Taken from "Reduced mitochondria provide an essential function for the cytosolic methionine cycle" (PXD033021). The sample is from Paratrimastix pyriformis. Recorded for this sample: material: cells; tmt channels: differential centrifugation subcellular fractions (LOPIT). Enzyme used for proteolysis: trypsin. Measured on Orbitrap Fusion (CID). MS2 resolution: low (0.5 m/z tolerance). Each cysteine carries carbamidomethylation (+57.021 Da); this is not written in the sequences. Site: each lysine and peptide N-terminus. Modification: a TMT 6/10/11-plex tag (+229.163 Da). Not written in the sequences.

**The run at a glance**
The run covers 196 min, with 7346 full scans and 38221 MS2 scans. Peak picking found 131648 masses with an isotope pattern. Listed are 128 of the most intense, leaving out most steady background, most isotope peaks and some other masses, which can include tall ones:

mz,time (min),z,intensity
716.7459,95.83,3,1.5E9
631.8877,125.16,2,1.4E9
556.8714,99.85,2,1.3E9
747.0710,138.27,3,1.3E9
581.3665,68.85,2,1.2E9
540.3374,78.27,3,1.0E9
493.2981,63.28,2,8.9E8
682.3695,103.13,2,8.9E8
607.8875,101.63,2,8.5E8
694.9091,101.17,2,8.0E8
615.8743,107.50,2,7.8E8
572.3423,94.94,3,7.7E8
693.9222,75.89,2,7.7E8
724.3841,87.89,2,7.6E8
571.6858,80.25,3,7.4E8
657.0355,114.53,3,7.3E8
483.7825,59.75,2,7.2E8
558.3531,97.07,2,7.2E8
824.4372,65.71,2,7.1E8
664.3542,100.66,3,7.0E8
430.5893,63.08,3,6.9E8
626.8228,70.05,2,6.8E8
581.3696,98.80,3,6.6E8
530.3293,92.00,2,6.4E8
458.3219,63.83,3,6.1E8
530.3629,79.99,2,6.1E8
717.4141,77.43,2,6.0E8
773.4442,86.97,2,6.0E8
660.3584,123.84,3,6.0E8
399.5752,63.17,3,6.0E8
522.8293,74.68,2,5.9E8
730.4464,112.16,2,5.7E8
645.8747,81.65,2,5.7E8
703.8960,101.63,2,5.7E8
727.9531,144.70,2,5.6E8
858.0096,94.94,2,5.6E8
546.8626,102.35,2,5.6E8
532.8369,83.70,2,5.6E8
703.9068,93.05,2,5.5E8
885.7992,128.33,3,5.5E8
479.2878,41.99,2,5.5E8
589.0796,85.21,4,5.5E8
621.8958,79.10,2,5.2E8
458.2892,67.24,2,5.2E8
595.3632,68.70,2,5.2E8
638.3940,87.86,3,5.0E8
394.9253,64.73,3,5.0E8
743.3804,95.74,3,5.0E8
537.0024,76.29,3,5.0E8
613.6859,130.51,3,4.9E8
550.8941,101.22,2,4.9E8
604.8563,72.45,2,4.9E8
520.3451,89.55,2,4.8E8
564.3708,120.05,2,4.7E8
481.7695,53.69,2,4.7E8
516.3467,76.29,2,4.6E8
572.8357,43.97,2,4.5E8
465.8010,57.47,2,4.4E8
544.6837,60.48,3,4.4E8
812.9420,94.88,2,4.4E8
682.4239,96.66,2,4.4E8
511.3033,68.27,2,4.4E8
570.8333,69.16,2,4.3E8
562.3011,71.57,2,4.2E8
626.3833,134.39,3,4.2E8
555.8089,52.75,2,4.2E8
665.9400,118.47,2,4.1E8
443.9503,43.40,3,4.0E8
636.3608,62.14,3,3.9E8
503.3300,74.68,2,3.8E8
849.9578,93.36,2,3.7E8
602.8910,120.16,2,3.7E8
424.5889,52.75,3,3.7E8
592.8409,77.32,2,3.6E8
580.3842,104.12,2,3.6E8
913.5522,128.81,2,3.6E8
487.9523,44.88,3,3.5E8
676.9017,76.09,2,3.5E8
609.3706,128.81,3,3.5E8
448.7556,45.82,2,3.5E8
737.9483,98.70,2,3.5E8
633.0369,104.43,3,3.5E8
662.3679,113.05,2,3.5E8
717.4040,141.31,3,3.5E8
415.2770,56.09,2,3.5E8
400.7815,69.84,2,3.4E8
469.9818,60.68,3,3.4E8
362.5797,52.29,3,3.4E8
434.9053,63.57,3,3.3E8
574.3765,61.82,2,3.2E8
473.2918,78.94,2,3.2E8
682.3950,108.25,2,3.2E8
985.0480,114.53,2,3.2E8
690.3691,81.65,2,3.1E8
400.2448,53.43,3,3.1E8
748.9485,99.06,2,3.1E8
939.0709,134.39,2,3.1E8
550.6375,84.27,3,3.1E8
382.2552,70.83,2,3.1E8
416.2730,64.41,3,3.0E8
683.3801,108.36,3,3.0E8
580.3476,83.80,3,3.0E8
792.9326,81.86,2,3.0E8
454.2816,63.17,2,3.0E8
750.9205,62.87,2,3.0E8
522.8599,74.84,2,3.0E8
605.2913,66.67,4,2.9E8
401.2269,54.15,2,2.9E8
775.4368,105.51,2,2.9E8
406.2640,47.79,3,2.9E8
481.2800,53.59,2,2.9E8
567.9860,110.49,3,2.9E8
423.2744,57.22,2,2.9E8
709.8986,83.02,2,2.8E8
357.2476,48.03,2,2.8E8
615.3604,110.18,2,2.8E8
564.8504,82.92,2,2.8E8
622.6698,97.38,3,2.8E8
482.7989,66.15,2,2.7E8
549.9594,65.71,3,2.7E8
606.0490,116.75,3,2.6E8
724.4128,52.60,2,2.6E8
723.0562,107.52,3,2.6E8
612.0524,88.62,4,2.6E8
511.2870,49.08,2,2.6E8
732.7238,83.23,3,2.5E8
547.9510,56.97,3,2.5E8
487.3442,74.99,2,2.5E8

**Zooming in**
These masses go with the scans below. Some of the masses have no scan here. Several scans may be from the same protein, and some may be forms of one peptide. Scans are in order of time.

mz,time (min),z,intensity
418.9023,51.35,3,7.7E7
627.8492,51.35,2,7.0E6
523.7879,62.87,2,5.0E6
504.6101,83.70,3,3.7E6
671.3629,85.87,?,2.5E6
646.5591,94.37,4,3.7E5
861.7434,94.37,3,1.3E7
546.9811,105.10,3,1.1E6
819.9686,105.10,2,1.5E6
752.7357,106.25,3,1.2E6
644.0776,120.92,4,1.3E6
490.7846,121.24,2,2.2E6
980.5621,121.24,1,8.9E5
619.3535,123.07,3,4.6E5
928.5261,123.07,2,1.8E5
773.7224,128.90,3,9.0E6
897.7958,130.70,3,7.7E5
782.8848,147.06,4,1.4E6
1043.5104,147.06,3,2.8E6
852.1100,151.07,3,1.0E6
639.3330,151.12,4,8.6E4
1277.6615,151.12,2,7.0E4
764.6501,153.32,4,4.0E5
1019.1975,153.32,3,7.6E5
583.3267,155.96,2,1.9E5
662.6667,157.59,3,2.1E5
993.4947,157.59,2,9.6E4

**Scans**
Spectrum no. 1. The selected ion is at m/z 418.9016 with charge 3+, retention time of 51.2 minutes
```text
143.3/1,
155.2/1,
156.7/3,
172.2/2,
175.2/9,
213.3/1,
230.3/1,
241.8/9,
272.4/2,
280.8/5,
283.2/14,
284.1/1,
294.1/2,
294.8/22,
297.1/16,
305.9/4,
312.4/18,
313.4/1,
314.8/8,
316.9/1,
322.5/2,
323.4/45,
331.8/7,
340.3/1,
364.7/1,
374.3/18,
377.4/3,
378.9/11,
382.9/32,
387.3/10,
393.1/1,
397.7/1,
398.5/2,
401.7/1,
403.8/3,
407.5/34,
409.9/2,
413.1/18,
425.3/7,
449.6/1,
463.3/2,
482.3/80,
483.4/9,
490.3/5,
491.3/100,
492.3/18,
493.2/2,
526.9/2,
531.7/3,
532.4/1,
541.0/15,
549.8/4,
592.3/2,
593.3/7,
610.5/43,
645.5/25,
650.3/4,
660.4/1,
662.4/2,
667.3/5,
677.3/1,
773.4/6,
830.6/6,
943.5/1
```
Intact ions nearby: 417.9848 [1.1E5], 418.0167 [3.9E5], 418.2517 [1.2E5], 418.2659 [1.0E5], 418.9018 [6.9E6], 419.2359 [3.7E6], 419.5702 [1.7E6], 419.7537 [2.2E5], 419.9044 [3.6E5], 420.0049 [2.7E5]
Interpretation: FNPGQGIHR
ID confidence: 99%
Peaks accounted for:
491.3  b2
482.3  y4
323.4  b4^2
610.5  y5
382.9  y7^2
645.5  b4
294.8  b3^2
312.4  y2
492.3  b2 M+1
413.1  p-H2O^3
541.0  b8^2
387.3  b5^2
241.8  y4^2
175.2  y1
483.4  y4 M+1
425.3  y3
830.6  b6
773.4  b5
667.3  y6
305.9  y5^2
156.7  y2^2
377.4  b1

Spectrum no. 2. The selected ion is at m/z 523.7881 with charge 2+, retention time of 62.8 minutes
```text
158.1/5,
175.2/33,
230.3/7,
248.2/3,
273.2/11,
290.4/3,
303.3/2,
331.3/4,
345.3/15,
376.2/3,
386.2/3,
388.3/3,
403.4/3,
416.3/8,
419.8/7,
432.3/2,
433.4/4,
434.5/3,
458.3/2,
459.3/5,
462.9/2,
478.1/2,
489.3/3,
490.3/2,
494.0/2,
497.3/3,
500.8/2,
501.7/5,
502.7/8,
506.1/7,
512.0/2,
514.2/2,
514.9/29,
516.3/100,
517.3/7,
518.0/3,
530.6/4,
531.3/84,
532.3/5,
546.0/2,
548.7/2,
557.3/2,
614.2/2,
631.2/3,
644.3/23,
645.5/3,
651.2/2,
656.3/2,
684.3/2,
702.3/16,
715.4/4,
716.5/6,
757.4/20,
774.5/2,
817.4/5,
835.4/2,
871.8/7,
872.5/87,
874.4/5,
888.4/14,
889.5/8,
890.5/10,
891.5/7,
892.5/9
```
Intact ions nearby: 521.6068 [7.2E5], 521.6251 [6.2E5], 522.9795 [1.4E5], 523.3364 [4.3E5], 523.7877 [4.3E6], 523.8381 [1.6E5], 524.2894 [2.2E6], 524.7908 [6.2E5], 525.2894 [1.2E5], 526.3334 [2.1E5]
Interpretation: DADIIDR
ID confidence: 99%
Peaks accounted for:
516.3  y4
872.5  b6
531.3  b3
175.2  y1
514.9  p-H2O^2
644.3  b4
757.4  b5
702.3  y6
345.3  b1
273.2  y2-NH3
416.3  b2
517.3  y4 M+1
158.1  y1-NH3
532.3  b3 M+1
403.4  y3
645.5  b4 M+1
388.3  a2
386.2  y3-NH3

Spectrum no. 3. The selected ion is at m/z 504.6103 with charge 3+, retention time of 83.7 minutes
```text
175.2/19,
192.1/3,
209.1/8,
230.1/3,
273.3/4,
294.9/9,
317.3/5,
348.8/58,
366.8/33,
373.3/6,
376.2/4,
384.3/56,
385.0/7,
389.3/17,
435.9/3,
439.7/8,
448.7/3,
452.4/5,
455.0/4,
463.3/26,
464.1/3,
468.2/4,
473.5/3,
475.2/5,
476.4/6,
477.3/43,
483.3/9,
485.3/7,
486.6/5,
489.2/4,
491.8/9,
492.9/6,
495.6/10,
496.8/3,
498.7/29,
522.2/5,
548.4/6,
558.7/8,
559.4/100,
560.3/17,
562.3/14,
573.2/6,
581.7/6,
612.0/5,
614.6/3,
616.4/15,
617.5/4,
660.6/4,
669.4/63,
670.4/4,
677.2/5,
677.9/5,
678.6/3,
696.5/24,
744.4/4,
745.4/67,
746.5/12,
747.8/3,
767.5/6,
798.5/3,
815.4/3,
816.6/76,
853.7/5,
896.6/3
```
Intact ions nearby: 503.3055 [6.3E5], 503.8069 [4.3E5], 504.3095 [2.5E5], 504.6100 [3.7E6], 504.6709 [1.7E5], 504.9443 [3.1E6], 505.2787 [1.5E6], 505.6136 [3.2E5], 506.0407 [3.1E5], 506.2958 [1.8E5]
Interpretation: SWLEAHGIVDR
ID confidence: 99%
Peaks accounted for:
559.4  y5
816.6  b5
745.4  b4
669.4  b10^2
348.8  y6^2
384.3  y7^2
477.3  b6^2
498.7  p-H2O^3
696.5  y6
175.2  y1
560.3  y5 M+1
389.3  y3
616.4  b3
562.3  b8^2
746.5  b4 M+1
439.7  y8-H2O^2
767.5  y7
317.3  b1
612.0  b9^2
617.5  b3 M+1
798.5  b5-H2O
896.6  y8

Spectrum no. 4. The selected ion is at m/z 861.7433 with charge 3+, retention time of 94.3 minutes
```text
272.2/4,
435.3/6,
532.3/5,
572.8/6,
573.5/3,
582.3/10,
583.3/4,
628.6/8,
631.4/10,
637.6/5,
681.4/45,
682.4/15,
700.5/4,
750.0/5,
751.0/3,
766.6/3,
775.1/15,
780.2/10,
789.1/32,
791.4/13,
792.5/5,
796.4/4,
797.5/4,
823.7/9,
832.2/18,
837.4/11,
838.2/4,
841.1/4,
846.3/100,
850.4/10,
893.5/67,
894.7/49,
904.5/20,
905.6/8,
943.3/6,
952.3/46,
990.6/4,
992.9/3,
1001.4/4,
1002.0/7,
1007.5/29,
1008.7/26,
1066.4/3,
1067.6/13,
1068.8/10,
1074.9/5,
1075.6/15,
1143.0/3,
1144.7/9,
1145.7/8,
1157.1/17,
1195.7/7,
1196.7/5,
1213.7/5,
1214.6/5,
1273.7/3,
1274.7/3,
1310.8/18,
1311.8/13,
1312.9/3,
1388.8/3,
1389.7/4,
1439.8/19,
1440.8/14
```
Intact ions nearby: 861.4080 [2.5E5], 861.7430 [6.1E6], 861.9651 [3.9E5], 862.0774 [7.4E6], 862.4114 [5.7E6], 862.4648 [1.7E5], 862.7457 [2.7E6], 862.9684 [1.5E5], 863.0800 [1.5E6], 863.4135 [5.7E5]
Interpretation: TNSVCLYQDEHNPDVFYPR
ID confidence: 99%
Peaks accounted for:
846.3  b12^2
893.5  y7
952.3  b14^2
681.4  y5
789.1  b11^2
1007.5  y8
904.5  b6
1439.8  b10
682.4  y5 M+1
1440.8  b10 M+1
791.4  b5
1067.6  b7
780.2  b11-H2O^2
631.4  b4
582.3  y4
1068.8  b7 M+1
1144.7  y9
905.6  b6 M+1
1145.7  y9 M+1
1195.7  b8
435.3  y3
572.8  y9^2
1196.7  b8 M+1
1074.9  b16^2
637.6  y10^2
750.0  y12-H2O^2
792.5  b5 M+1
532.3  b3
1001.4  b15^2
990.6  y8-NH3
272.2  y2
583.3  y4 M+1
796.4  y6
1388.8  y11
1273.7  y10
1274.7  y10 M+1

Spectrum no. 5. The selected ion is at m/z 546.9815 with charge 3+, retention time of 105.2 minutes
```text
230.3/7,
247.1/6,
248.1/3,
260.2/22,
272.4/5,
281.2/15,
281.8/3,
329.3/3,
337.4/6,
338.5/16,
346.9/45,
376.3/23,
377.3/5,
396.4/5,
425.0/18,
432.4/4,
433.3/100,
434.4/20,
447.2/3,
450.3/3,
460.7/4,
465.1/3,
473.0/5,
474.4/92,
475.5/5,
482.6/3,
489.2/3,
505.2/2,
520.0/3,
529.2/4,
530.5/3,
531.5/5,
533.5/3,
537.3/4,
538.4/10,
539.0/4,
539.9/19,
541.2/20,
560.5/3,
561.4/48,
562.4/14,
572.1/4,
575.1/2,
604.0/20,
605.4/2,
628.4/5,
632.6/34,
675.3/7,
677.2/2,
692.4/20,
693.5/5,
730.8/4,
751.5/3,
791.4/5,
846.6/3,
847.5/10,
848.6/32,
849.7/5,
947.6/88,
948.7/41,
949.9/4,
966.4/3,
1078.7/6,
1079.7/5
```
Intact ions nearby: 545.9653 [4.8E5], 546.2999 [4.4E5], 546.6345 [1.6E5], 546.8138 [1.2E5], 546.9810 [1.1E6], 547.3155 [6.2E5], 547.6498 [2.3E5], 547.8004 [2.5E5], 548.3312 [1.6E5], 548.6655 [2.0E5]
Interpretation: VLADYGVMQGK
ID confidence: 99%
Peaks accounted for:
433.3  y2
474.4  b7^2
947.6  b7
561.4  y3
346.9  y4^2
948.7  b7 M+1
632.6  b10^2
848.6  y6 or b6
376.3  y1
434.4  y2 M+1
604.0  b9^2
692.4  y4
541.2  p-H2O^3
539.9  b8^2
425.0  y6^2 or b6^2
281.2  y3^2
562.4  y3 M+1
1078.7  b8
693.5  y4 M+1
377.3  y1 M+1
628.4  b4
1079.7  b8 M+1
329.3  b1

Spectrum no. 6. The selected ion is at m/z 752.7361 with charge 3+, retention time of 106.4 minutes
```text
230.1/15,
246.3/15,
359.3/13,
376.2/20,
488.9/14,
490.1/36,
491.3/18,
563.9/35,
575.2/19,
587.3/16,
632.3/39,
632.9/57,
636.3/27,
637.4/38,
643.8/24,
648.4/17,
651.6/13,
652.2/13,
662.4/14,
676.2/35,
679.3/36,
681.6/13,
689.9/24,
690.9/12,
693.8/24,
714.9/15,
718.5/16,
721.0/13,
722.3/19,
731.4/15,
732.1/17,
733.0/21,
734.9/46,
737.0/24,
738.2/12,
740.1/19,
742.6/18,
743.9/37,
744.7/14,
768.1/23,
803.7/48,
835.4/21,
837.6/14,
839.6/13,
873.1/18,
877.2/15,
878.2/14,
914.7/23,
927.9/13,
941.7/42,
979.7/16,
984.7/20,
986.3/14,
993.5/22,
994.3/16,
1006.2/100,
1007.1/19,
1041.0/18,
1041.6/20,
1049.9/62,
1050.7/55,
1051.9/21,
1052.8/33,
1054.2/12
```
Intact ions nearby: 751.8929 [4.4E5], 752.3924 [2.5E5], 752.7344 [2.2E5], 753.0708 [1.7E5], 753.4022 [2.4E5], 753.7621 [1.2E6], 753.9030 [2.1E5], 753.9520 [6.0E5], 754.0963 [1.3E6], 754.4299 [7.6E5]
Interpretation: AEFATEDKIAAFEEAR
ID confidence: 95%
Peaks accounted for:
1006.2  b14^2
803.7  b11^2
941.7  b13^2
632.3  y9^2
676.2  b8^2
689.9  y10^2
768.1  b10^2
993.5  b7
1041.6  b15^2
722.3  y6
648.4  b4
246.3  y2
877.2  b12^2
731.4  b5-H2O

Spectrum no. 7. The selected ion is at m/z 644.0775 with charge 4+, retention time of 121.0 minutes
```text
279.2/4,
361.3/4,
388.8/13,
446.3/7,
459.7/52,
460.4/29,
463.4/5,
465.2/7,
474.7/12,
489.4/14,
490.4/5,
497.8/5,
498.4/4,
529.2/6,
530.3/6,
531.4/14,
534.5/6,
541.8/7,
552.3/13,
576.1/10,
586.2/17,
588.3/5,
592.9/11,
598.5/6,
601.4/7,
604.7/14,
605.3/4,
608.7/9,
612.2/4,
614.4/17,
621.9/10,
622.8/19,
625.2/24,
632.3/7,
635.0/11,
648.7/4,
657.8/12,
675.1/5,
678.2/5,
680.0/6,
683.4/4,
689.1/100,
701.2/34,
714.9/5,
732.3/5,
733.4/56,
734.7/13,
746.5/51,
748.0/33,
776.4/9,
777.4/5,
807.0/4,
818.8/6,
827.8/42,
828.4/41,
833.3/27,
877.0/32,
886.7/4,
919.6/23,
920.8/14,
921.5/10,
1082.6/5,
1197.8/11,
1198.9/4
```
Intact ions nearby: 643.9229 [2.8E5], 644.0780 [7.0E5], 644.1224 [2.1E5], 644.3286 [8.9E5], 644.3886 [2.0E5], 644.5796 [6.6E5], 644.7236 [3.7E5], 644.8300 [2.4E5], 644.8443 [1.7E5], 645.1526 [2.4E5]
Interpretation: IDQFWYDPAFLGN[+0.9840]HNPRPR
ID confidence: 90%
Peaks accounted for:
689.1  y12^2
733.4  b4
459.7  y12^3
746.5  y13^2
827.8  y14^2
748.0  b10-H2O^2
460.4  b5^2
919.6  b5
614.4  y15^3
586.2  b3
531.4  y9^2
920.8  y15^2
604.7  y10^2
552.3  y14^3
388.8  y6^2
474.7  y8^2
1197.8  b7
776.4  y6
446.3  y7^2
777.4  y6 M+1
1082.6  b6
683.4  b9^2
1198.9  b7 M+1

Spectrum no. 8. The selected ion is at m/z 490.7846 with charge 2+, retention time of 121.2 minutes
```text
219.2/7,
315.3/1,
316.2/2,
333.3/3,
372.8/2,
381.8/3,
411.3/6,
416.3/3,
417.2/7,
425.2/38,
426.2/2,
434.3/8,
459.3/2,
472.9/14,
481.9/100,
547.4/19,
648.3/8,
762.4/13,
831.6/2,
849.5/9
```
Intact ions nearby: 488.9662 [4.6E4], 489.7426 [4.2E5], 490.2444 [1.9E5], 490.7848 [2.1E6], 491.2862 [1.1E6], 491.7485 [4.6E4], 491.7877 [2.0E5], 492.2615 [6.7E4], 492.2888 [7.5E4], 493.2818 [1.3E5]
Interpretation: FGITNSL
ID confidence: 99%
Peaks accounted for:
481.9  p-H2O^2
547.4  y5 or b3
762.4  b5
849.5  b6
648.3  b4
219.2  y2
417.2  y4-NH3
333.3  y3
831.6  b6-H2O
316.2  y3-NH3
315.3  y3-H2O

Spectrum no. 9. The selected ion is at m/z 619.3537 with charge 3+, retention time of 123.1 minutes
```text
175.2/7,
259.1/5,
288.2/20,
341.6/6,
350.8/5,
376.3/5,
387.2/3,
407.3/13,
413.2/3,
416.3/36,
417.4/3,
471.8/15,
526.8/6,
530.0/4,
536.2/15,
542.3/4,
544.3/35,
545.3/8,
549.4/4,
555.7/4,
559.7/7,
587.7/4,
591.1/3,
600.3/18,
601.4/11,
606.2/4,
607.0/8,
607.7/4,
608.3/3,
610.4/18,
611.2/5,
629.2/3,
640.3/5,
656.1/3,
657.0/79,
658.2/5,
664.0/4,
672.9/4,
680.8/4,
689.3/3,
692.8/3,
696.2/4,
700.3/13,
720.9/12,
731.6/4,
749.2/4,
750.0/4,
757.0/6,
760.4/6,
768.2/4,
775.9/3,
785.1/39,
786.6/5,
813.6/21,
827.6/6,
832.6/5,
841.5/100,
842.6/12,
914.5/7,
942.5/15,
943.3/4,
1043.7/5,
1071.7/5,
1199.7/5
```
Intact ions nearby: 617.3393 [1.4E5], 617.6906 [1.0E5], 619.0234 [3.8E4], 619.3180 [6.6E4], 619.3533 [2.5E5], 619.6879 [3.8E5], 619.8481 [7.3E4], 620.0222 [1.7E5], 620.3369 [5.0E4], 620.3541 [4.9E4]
Interpretation: AQISALEEQLQQIR
ID confidence: 99%
Peaks accounted for:
841.5  b13^2
657.0  b10^2
785.1  b12^2
416.3  y3
544.3  y4
813.6  b6
288.2  y2
600.3  b9^2
536.2  b8^2
942.5  b7
471.8  b7^2
700.3  b5
407.3  b6^2
720.9  b11^2
545.3  y4 M+1
914.5  y7
175.2  y1
1071.7  b8
1199.7  b9
542.3  b3
417.4  y3 M+1
629.2  b4

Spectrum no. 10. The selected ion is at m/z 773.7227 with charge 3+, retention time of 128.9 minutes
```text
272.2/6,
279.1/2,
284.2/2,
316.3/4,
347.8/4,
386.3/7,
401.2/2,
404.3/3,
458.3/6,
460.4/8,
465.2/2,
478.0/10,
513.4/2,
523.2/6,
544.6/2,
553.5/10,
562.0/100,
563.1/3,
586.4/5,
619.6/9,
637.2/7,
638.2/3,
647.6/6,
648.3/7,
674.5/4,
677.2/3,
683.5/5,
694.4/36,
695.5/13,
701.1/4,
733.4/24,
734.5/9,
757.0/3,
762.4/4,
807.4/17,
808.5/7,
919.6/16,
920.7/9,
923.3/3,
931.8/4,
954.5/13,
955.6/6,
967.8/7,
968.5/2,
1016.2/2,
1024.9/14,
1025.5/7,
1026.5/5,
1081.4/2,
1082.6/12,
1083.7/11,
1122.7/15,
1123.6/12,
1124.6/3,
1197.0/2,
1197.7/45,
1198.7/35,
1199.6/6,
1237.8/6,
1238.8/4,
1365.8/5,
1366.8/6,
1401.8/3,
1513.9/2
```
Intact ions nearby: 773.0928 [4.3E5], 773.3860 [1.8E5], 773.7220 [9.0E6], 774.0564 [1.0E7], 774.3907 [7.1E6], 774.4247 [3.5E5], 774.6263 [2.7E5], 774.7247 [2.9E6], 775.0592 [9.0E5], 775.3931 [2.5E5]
Compared with scan 7, this peptide measures about 254.13 Da lighter. The peaks in common include scan 7's b3, b4, b5, b6, b7 and b9^2. Moved by the same mass, divided by the ion's charge: scan 7's y8^2 to 347.8 (y6^2 here), y9^2 to 404.3 (y7^2 here), y10^2 to 478.0 (y8^2 here), y12^2 to 562.0 (y10^2 here), y13^2 to 619.6 (y11^2 here).
Interpretation: IDQFWYDPAFLGNHNPR
ID confidence: 99%
Peaks accounted for:
562.0  y10^2
1197.7  b7
694.4  y6
1198.7  b7 M+1
733.4  b4
807.4  y7
919.6  b5
1122.7  y10
1024.9  b15^2
954.5  y8
695.5  y6 M+1
1123.6  y10 M+1
1082.6  b6
553.5  y10-NH3^2
478.0  y8^2
619.6  y11^2
734.5  b4 M+1
920.7  b5 M+1
1025.5  y9
637.2  y5
808.5  y7 M+1
386.3  y3
955.6  y8 M+1
272.2  y2
523.2  y4
458.3  b2
586.4  b3
683.5  b9^2
1026.5  y9 M+1
1365.8  b9
701.1  y12^2
347.8  y6^2
674.5  b9-H2O^2
404.3  y7^2
757.0  b10^2
638.2  y5 M+1
513.4  y9^2

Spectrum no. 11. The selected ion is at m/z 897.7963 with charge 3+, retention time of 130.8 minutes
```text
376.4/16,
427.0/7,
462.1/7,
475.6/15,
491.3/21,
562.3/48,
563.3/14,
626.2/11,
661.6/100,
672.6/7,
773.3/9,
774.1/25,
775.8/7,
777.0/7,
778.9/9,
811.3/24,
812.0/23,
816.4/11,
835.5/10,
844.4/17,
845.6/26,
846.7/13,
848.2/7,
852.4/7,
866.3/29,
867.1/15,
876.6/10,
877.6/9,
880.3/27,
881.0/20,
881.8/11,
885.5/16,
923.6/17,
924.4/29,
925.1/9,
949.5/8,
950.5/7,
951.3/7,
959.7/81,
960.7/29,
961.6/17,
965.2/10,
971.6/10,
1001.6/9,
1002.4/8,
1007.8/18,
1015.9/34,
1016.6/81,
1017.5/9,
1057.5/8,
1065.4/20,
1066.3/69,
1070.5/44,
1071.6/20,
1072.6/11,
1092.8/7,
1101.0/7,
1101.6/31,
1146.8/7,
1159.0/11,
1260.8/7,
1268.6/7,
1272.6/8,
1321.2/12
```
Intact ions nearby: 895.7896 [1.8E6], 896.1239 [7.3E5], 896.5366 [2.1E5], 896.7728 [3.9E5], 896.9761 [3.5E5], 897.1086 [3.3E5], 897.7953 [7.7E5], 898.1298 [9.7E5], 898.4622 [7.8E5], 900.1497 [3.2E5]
Interpretation: HGQNWAFPTYNWDAIVADK
ID confidence: 99%
Peaks accounted for:
661.6  y4
959.7  b14^2
562.3  y3
1070.5  b7 or y16^2
1015.9  b15^2
924.4  b13^2
845.6  y6
811.3  y12^2
491.3  y2
923.6  b6
376.4  y1
563.3  y3 M+1
846.7  y6 M+1
1159.0  b18^2
835.5  b5-NH3
1260.8  y9
1101.0  b17^2
427.0  b5^2
1146.8  y8
852.4  b5
1268.6  b9

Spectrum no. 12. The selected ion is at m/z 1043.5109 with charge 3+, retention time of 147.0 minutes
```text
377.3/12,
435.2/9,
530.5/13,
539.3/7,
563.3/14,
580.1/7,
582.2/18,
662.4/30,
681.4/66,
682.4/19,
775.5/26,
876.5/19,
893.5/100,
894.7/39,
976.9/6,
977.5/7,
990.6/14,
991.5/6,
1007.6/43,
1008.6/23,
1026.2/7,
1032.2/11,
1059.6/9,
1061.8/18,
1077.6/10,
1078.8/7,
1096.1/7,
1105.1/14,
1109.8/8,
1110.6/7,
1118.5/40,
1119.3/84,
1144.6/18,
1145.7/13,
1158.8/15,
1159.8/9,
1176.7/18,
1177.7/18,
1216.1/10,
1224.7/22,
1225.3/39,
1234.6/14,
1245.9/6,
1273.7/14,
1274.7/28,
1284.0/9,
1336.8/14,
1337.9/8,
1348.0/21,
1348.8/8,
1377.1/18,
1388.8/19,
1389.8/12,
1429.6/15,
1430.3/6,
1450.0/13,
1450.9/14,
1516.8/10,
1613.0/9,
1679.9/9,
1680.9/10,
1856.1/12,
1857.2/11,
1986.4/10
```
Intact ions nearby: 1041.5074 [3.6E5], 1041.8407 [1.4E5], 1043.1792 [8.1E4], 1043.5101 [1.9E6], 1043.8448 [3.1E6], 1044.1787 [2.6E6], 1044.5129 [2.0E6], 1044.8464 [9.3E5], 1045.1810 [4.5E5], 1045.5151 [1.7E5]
Compared with scan 4, the neutral mass is about 545.30 Da heavier. The peaks in common include scan 4's y3, y4, y5, y7, y8, y9, y10 and y11. Moved by the same mass: that scan's b3 to 1077.6 (b7 here), b4 to 1176.7 (b8 here), b5 to 1336.8 (b9 here), b6 to 1450.0 (b10 here), b7 to 1613.0 (b11 here).
Interpretation: FWVLTNSVCLYQDEHNPDVFYPR
ID confidence: 99%
Peaks accounted for:
893.5  y7
681.4  y5
1007.6  y8
1118.5  b16^2
894.7  y7 M+1
662.4  b3
775.5  b4
1008.6  y8 M+1
1224.7  b18^2
1348.0  b20^2
876.5  b5 or y7-NH3
1388.8  y11
682.4  y5 M+1
1377.1  y22^2
1144.6  y9
1176.7  b8
582.2  y4
1061.8  b15^2
1429.6  b21^2
1336.8  b9
563.3  b2
1234.6  y20^2
1450.9  b10 M+1
1273.7  y10
990.6  b6
1450.0  b10
1145.7  y9 M+1
1856.1  b13
1389.8  y11 M+1
377.3  b1
1857.2  b13 M+1
1680.9  y13 M+1
1077.6  b7
1516.8  y12
1216.1  b18-NH3^2 or b18-H2O^2
1613.0  b11
1059.6  b7-H2O
1679.9  y13
1284.0  y21^2
435.2  y3
1337.9  b9 M+1
1109.8  b16-H2O^2
539.3  b7^2
1078.8  b7 M+1
991.5  b6 M+1
976.9  y15^2

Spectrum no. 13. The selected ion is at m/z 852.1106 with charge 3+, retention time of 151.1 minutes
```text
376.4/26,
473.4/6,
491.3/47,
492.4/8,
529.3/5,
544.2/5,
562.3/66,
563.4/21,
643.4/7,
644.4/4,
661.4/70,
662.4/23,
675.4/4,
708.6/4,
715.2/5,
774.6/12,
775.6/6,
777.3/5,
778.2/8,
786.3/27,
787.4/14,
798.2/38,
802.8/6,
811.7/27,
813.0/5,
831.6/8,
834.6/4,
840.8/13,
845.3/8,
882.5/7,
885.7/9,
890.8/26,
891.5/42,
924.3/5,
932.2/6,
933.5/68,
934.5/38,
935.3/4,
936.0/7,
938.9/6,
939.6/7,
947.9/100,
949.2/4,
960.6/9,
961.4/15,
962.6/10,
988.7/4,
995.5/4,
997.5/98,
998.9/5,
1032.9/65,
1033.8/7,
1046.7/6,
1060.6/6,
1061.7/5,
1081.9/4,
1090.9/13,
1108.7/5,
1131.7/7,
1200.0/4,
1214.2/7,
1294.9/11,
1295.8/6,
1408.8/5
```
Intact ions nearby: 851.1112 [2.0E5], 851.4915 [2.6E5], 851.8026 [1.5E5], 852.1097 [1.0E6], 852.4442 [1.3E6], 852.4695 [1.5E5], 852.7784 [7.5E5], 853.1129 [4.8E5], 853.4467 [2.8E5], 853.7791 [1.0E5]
Compared with scan 11, this peptide measures about 137.06 Da lighter. Recurring here: scan 11's y1, y2, y3, y4 and y12^2. Shifted by that mass, divided by the ion's charge: scan 11's b5 to 715.2 (b4 here), b6 to 786.3 (b5 here), b9 to 1131.7 (b8 here), b14^2 to 890.8 (b13^2 here), b17^2 to 1032.9 (b16^2 here).
Interpretation: GQNWAFPTYNWDAIVADK
ID confidence: 99%
Peaks accounted for:
947.9  b14^2
997.5  b15^2
661.4  y4
933.5  b6
562.3  y3
1032.9  b16^2
491.3  y2
934.5  b6 M+1
798.2  b11^2
811.7  y12^2
786.3  b5
376.4  y1
890.8  b13^2
662.4  y4 M+1
563.4  y3 M+1
787.4  b5 M+1
774.6  y5
1294.9  b9
960.6  y7
492.4  y2 M+1
643.4  y4-H2O
1131.7  b8
473.4  y2-H2O
775.6  y5 M+1
1295.8  b9 M+1
715.2  b4
529.3  b3
544.2  y3-H2O
1408.8  b10

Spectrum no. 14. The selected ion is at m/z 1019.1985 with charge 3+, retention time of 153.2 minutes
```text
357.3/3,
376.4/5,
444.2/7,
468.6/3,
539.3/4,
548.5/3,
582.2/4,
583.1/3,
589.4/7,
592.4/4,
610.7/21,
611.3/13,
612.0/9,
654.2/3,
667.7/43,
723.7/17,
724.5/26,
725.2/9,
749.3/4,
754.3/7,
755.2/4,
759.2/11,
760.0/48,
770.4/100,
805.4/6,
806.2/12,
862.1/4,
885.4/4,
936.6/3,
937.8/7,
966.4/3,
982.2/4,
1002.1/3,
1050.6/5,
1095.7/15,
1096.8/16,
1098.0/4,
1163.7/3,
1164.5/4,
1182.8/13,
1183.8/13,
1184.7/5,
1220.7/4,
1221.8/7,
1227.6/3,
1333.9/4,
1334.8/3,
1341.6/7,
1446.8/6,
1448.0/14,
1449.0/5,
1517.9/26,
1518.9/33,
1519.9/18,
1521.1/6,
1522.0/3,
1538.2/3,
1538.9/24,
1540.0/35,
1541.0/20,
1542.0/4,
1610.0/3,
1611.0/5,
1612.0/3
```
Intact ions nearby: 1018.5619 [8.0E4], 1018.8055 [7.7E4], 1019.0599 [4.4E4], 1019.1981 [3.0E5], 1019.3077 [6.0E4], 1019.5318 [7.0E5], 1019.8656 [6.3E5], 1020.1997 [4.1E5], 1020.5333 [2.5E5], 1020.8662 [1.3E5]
Interpretation: M[+15.9949]LVCGEDLGLLAPCVSPIMSQYK
ID confidence: 99%
Peaks accounted for:
770.4  y11^2
667.7  y3
1517.9  b12
1538.9  y11
723.7  b11^2
1095.7  y7
1182.8  y8
937.8  b15^2
589.4  b3
1446.8  b11
376.4  y1
1050.6  b7
885.4  y5
862.1  y13^2
1220.7  b9
539.3  y2
1333.9  b10
1163.7  b8
548.5  y7^2
1334.8  b10 M+1
1610.0  y12

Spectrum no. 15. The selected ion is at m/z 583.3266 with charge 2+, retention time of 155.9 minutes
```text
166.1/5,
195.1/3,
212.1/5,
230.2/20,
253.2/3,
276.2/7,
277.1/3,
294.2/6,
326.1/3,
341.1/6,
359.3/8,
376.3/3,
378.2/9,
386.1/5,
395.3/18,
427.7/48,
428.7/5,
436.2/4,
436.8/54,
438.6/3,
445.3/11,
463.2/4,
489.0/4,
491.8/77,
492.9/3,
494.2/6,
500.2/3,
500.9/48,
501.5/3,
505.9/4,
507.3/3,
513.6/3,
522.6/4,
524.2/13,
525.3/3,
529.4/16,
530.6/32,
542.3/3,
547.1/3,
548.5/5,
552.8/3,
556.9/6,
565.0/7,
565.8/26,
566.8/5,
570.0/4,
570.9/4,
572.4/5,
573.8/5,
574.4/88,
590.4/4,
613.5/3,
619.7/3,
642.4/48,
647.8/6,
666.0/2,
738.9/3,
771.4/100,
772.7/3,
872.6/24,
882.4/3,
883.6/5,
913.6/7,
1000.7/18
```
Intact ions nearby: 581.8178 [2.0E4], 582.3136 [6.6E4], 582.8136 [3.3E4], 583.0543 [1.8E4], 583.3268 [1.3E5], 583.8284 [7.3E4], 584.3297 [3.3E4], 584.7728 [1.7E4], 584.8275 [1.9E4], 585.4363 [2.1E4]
Interpretation: WLIETQF
ID confidence: 98%
Peaks accounted for:
771.4  b4
574.4  p-H2O^2
642.4  b3
872.6  b5
1000.7  b6
395.3  y3
529.4  b2
524.2  y4
378.2  y3-NH3
276.2  y2-H2O
294.2  y2
166.1  y1
525.3  y4 M+1
501.5  a2
507.3  y4-NH3

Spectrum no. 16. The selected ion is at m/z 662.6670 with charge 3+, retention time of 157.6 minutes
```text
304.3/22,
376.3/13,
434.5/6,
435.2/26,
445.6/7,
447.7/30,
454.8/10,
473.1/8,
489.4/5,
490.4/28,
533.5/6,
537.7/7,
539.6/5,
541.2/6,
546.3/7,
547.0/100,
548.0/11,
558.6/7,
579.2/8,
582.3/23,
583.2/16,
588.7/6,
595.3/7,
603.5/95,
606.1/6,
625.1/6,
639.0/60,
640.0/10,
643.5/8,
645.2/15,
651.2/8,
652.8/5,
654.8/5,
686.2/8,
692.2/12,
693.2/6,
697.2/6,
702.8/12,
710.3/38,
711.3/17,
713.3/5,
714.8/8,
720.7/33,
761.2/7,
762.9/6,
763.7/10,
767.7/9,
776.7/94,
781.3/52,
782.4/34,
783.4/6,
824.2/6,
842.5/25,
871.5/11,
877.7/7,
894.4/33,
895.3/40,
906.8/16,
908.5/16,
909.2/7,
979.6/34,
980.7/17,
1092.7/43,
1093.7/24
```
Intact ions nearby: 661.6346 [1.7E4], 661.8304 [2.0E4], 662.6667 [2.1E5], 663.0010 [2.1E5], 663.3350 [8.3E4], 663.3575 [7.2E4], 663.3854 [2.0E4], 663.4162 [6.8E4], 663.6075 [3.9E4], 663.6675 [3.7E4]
Interpretation: FGEETDAIIAQFMER
ID confidence: 99%
Peaks accounted for:
547.0  b8^2
603.5  b9^2
776.7  b12^2
639.0  b10^2
781.3  y6
1092.7  b8
710.3  y5
979.6  b7
894.4  y7
447.7  y7^2
490.4  b7^2
435.2  y3
1093.7  b8 M+1
582.3  y4
304.3  y2
711.3  y5 M+1
980.7  b7 M+1
906.8  b14^2
908.5  b6
702.8  b11^2
454.8  b6^2

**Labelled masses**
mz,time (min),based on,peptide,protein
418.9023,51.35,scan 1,FNPGQGIHR,4-alpha-glucanotransferase (A0ABQ8UTR8)
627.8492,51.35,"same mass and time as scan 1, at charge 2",FNPGQGIHR,4-alpha-glucanotransferase (A0ABQ8UTR8)
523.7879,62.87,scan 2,DADIIDR,4-alpha-glucanotransferase (A0ABQ8UTR8)
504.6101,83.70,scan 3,SWLEAHGIVDR,4-alpha-glucanotransferase (A0ABQ8UTR8)
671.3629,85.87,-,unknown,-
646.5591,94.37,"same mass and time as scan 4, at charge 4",TNSVCLYQDEHNPDVFYPR,4-alpha-glucanotransferase (A0ABQ8UTR8)
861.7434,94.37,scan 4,TNSVCLYQDEHNPDVFYPR,4-alpha-glucanotransferase (A0ABQ8UTR8)
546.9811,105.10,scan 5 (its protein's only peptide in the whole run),VLADYGVMQGK,SET domain-containing protein (A0ABQ8UWG2) (rests on one peptide)
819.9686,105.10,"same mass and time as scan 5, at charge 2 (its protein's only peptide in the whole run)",VLADYGVMQGK,SET domain-containing protein (A0ABQ8UWG2) (rests on one peptide)
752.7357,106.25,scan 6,AEFATEDKIAAFEEAR,4-alpha-glucanotransferase (A0ABQ8UTR8)
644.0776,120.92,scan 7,IDQFWYDPAFLGN[+0.9840]HNPRPR,4-alpha-glucanotransferase (A0ABQ8UTR8)
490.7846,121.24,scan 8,FGITNSL,4-alpha-glucanotransferase (A0ABQ8UTR8)
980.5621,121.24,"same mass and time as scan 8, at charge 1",FGITNSL,4-alpha-glucanotransferase (A0ABQ8UTR8)
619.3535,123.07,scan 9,AQISALEEQLQQIR,"KRT10 of Homo sapiens (or a close relative), a contaminant"
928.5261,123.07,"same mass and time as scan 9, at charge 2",AQISALEEQLQQIR,"KRT10 of Homo sapiens (or a close relative), a contaminant"
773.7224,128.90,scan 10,IDQFWYDPAFLGNHNPR,4-alpha-glucanotransferase (A0ABQ8UTR8)
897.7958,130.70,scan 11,HGQNWAFPTYNWDAIVADK,4-alpha-glucanotransferase (A0ABQ8UTR8)
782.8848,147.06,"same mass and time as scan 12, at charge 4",FWVLTNSVCLYQDEHNPDVFYPR,4-alpha-glucanotransferase (A0ABQ8UTR8)
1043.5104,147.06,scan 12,FWVLTNSVCLYQDEHNPDVFYPR,4-alpha-glucanotransferase (A0ABQ8UTR8)
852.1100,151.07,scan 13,GQNWAFPTYNWDAIVADK,4-alpha-glucanotransferase (A0ABQ8UTR8)
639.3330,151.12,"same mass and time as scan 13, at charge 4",GQNWAFPTYNWDAIVADK,4-alpha-glucanotransferase (A0ABQ8UTR8)
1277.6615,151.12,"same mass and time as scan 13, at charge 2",GQNWAFPTYNWDAIVADK,4-alpha-glucanotransferase (A0ABQ8UTR8)
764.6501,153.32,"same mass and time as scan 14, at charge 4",M[+15.9949]LVCGEDLGLLAPCVSPIMSQYK,4-alpha-glucanotransferase (A0ABQ8UTR8)
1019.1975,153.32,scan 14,M[+15.9949]LVCGEDLGLLAPCVSPIMSQYK,4-alpha-glucanotransferase (A0ABQ8UTR8)
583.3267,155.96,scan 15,WLIETQF,4-alpha-glucanotransferase (A0ABQ8UTR8)
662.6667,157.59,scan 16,FGEETDAIIAQFMER,4-alpha-glucanotransferase (A0ABQ8UTR8)
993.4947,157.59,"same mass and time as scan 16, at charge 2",FGEETDAIIAQFMER,4-alpha-glucanotransferase (A0ABQ8UTR8)

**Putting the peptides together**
- Scans 1, 2, 3, 4, 6, 7, 8, 10, 11, 12, 13, 14, 15 and 16: 14 peptides of 4-alpha-glucanotransferase (PAPYR_1866, A0ABQ8UTR8). These scans cover residues 590-608, 652-671, 683-703, 714-729, 751-780, 826-848, 918-936 and 1007-1013 of its 1027 residues.